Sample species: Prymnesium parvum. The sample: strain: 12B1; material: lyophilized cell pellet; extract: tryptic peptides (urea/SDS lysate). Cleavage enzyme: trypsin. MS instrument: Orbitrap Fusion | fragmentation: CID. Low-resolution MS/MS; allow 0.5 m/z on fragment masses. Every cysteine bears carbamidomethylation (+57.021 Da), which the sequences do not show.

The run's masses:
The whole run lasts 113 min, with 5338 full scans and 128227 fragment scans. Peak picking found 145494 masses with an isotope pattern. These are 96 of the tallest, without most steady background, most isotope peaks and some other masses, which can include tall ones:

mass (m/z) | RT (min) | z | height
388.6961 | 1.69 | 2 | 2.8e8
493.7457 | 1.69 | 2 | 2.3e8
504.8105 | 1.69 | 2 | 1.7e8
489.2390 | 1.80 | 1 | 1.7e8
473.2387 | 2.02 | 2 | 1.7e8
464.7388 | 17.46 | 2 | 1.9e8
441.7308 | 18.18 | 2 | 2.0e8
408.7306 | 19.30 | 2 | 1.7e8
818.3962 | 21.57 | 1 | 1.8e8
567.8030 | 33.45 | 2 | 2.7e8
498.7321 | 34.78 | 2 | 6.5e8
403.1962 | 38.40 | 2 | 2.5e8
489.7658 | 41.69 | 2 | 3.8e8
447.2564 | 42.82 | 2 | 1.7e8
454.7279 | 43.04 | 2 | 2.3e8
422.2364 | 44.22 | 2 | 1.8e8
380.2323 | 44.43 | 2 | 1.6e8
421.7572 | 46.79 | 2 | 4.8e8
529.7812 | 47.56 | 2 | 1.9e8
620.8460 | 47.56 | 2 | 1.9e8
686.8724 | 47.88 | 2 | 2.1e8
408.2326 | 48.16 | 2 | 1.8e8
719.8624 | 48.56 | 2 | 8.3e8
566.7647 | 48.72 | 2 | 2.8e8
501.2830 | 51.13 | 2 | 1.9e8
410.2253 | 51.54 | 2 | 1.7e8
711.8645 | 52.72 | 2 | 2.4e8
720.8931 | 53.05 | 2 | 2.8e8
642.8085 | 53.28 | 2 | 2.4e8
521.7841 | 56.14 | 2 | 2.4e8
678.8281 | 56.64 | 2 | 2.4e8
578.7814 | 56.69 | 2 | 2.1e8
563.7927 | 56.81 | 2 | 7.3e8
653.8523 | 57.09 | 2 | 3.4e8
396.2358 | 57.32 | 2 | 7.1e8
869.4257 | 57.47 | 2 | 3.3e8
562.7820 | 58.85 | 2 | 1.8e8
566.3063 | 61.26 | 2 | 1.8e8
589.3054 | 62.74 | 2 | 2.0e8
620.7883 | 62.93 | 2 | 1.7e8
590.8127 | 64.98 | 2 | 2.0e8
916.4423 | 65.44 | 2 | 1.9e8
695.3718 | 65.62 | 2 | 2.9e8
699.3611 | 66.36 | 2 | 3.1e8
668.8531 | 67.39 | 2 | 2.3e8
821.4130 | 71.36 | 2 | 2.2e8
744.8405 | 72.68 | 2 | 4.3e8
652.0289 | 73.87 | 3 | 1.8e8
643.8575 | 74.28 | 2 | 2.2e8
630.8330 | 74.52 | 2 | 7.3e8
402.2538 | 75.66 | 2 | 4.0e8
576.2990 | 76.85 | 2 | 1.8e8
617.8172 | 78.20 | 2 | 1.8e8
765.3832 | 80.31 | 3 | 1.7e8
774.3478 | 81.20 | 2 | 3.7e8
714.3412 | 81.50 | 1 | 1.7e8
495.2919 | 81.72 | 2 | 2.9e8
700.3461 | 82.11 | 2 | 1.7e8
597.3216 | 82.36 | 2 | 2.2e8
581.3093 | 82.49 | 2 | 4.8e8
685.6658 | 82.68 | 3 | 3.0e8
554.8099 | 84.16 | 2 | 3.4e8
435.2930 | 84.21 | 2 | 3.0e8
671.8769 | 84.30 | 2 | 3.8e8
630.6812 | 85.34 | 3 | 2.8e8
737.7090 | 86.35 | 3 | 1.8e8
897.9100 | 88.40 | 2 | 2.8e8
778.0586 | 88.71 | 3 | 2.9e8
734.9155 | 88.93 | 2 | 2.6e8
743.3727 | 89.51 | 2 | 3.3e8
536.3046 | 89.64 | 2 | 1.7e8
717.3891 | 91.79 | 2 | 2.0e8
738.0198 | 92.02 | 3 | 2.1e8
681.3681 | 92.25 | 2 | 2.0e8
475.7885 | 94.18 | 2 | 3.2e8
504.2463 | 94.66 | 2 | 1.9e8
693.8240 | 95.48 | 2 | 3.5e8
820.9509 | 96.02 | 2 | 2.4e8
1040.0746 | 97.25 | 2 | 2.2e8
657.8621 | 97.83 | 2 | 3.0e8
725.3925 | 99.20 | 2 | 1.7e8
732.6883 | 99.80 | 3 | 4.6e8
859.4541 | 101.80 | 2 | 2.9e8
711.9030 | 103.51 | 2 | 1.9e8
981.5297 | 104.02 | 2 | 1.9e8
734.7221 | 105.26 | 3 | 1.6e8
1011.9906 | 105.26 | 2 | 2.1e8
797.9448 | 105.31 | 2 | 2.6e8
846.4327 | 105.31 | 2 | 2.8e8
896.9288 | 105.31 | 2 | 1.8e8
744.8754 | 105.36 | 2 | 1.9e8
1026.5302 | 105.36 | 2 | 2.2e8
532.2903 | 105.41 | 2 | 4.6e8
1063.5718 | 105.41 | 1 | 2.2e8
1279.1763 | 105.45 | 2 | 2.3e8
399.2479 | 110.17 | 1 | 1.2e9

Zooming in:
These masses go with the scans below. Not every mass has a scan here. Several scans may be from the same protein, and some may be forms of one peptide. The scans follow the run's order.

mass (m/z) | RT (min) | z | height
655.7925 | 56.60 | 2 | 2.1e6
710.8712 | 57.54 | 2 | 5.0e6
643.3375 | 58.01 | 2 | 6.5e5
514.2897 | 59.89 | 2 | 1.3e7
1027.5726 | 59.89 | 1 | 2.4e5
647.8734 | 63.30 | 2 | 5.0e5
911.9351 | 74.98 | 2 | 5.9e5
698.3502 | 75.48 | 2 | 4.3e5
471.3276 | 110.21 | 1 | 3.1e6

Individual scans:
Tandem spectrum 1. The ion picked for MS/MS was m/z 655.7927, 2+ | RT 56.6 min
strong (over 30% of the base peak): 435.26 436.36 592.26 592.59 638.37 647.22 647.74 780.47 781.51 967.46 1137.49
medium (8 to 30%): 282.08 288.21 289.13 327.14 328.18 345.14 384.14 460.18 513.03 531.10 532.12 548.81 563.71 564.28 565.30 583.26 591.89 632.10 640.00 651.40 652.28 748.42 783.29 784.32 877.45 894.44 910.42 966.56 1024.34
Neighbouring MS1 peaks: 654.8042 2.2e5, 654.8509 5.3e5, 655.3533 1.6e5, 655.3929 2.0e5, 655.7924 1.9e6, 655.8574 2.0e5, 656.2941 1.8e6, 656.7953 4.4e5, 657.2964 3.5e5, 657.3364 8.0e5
Annotation: y2+ +LR 288.21, y3+ +F 435.26, y4+ +E 564.28, y5+ +S 651.40, y6+ +E 780.47, y8+ +GE 966.56, y10++ +SE 592.26, b4+ 345.14, b6+ +GE 531.10, b4-H2O+ 327.14, b5-H2O+ 384.14, precursor-H2O++ 647.22, precursor-NH3++ 647.74
Proposed peptides:
  GASEGEESEFLR	0.99

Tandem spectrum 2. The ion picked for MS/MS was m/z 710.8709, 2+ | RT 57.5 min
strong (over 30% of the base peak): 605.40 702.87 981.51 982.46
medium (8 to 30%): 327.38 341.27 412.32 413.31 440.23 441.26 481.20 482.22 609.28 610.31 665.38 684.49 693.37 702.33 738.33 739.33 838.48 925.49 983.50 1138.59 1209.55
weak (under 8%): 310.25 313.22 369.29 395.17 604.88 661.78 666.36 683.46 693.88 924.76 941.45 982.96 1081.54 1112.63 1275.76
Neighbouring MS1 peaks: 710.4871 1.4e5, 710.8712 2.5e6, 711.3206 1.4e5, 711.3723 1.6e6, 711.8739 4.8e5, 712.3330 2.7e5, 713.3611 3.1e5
Annotation: y2+ +YK 310.25, y4+ +GN 481.20, y5+ +Q 609.28, y6+ +E 738.33, y9+ +GSV 981.51, y12++ +AGV 604.88, y13++ +L 661.78, b4+ 341.27, b5+ +V 440.23, b8+ +GSV 683.46, b8-H2O+ 665.38, a4+ 313.22, a5+ 412.32
Proposed peptides:
  VLAGVGSVEQGNYK	0.99

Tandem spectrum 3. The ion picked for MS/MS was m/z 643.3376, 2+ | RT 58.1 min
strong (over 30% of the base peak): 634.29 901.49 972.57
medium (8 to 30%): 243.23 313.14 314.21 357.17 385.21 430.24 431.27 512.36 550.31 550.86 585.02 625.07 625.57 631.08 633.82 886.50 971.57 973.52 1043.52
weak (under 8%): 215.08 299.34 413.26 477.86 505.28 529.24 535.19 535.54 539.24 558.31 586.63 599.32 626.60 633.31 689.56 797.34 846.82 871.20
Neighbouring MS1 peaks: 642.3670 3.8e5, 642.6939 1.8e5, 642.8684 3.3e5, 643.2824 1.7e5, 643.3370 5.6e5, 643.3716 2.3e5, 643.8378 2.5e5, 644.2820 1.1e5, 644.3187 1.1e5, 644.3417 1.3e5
Annotation: y5+ 505.28, y9+ 901.49, y10+ +A 972.57, y11+ +A 1043.52, b2+ +LE 243.23, b3+ +A 314.21, b4+ +A 385.21, y10-H2O++ 477.86, a2+ 215.08, a4+ 357.17, precursor-H2O++ 634.29, y10+ iso1 973.52
Proposed peptides:
  LEAAPSLVDGSAR	0.90

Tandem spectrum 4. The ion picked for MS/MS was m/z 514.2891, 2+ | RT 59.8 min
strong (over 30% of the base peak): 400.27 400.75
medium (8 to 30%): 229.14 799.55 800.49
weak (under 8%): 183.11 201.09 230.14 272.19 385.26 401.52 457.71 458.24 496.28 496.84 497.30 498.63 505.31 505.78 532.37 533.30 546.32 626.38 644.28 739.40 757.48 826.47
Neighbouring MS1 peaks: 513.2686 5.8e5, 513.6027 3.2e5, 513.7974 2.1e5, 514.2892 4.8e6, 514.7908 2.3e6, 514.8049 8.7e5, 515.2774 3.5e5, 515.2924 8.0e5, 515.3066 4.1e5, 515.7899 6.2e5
Annotation: y5+ 532.37, y8+ +PGI 799.55, y8++ 400.27, y9++ +D 457.71, b2+ +ID 229.14, b5+ +PGI 496.28, a2+ 201.09, precursor-H2O++ 505.31, y5+ iso1 533.30, y8+ iso1 800.49
Proposed peptides:
  IDPGIGNLTK	0.90

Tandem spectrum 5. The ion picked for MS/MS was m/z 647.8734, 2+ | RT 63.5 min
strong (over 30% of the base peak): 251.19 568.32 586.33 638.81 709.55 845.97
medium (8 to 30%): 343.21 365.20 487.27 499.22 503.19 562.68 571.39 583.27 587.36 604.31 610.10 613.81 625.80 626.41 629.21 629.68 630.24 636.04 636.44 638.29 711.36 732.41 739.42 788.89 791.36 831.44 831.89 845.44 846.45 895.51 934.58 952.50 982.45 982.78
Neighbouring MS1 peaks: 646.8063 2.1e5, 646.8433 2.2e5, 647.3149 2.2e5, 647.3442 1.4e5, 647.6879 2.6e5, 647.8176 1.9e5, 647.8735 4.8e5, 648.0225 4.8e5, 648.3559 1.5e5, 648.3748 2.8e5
Annotation: y3+ +APR 343.21, y5+ +GV 499.22, y7+ +PL 709.55, y9+ +SV 895.51, y10+ +S 982.45, b6+ 487.27, b7+ +V 586.33, b11+ 952.50, b7-H2O+ 568.32, b11-H2O+ 934.58, precursor-H2O++ 638.81, b7+ iso1 587.36
Proposed peptides:
  AAAVSSVPLGVAPR	0.90

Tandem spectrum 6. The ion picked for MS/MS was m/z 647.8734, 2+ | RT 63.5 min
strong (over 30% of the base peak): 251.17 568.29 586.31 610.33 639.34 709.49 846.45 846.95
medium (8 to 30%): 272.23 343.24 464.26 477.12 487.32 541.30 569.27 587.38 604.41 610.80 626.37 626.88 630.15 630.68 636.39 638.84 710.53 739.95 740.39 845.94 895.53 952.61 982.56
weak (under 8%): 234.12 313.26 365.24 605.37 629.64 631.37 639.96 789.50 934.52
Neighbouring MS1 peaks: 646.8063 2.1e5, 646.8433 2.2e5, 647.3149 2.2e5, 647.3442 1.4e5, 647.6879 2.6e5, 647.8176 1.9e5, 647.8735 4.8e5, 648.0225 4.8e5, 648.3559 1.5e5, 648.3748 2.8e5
Same precursor as scan 5 and at about the same time. Shared peaks include that scan's b6+, b7+, b11+, y3+, y7+, y9+ and y10+.
Annotation: y2+ +PR 272.23, y3+ +A 343.24, y7+ 709.49, y9+ +SV 895.53, y10+ +S 982.56, y11++ +V 541.30, b4+ 313.26, b6+ +SS 487.32, b7+ +V 586.31, b11+ 952.61, b7-H2O+ 568.29, b11-H2O+ 934.52, precursor-H2O++ 639.34, b7-H2O+ iso1 569.27, b7+ iso1 587.38, y7+ iso1 710.53
Proposed peptides:
  AAAVSSVPLGVAPR	0.99

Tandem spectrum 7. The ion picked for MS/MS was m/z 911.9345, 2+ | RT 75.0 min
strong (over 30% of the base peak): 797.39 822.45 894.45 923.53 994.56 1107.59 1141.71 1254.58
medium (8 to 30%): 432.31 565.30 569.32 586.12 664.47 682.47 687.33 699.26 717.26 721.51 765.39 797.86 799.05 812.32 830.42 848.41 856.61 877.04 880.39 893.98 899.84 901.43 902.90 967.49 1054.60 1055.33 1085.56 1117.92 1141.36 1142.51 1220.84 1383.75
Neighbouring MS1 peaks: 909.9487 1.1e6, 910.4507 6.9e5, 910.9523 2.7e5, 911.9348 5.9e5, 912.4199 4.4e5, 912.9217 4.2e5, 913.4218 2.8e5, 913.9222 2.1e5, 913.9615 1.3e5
Annotation: y4+ 432.31, y7+ +M[Oxidation]SV 765.39, y8+ +D 880.39, y9+ +S 967.49, y10+ +S 1054.60, y11+ +S 1141.71, y12+ +L 1254.58, y13+ +E 1383.75, y15++ +PI 797.39, b6+ 569.32, b7+ +L 682.47, b9+ +SS 856.61, b7-H2O+ 664.47, precursor-H2O++ 902.90
Proposed peptides:
  GTAPIELSSSDM[Oxidation]SVGDLK	0.99

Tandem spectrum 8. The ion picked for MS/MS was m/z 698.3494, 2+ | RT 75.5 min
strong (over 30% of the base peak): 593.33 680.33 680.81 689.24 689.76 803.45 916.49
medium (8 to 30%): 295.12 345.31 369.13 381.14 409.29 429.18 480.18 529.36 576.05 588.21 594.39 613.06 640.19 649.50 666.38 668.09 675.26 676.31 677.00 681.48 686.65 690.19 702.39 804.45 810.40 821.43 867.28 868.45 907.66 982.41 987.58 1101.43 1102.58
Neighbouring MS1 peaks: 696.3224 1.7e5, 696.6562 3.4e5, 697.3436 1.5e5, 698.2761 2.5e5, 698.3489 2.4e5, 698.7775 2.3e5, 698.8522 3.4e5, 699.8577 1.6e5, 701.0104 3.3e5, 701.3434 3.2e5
Annotation: y3+ +AVR 345.31, y5+ +NE 588.21, y6+ +N 702.39, y7+ +T 803.45, y8+ +L 916.49, y9+ +A 987.58, y10+ +N 1101.43, b2+ +FF 295.12, b3+ +N 409.29, b4+ +A 480.18, b5+ +L 593.33, b6-H2O+ 676.31, a3+ 381.14, a6+ 666.38, precursor-H2O++ 689.24, b5+ iso1 594.39, y7+ iso1 804.45
Proposed peptides:
  FFNALTNNEAVR	0.99

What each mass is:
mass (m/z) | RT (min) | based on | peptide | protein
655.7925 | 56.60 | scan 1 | GASEGEESEFLR | Ubiquitin-like domain-containing protein (A0AB34JWK9)
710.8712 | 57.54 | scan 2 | VLAGVGSVEQGNYK | Ubiquitin-like domain-containing protein (A0AB34JWK9)
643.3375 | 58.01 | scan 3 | LEAAPSLVDGSAR | Protein-tyrosine-phosphatase (A0AB34K2N8)
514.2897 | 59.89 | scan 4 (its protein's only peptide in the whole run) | IDPGIGNLTK | Phospholipid scramblase (A0AB34JD31) (rests on one peptide)
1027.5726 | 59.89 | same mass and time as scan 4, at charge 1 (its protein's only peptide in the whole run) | IDPGIGNLTK | Phospholipid scramblase (A0AB34JD31) (rests on one peptide)
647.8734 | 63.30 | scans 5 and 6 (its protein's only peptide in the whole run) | AAAVSSVPLGVAPR | Uncharacterized protein (A0AB34K5G0) (rests on one peptide)
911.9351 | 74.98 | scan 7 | GTAPIELSSSDM[Oxidation]SVGDLK | Ubiquitin-like domain-containing protein (A0AB34JWK9)
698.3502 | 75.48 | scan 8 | FFNALTNNEAVR | ATP-dependent transporter ycf16 (A0AB34IKD3)
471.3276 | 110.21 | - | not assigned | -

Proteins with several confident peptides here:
- Scans 1, 2 and 7: 3 peptides of Ubiquitin-like domain-containing protein (AB1Y20_019679, A0AB34JWK9). These scans cover residues 12-25, 120-131 and 183-200 of its 300 residues.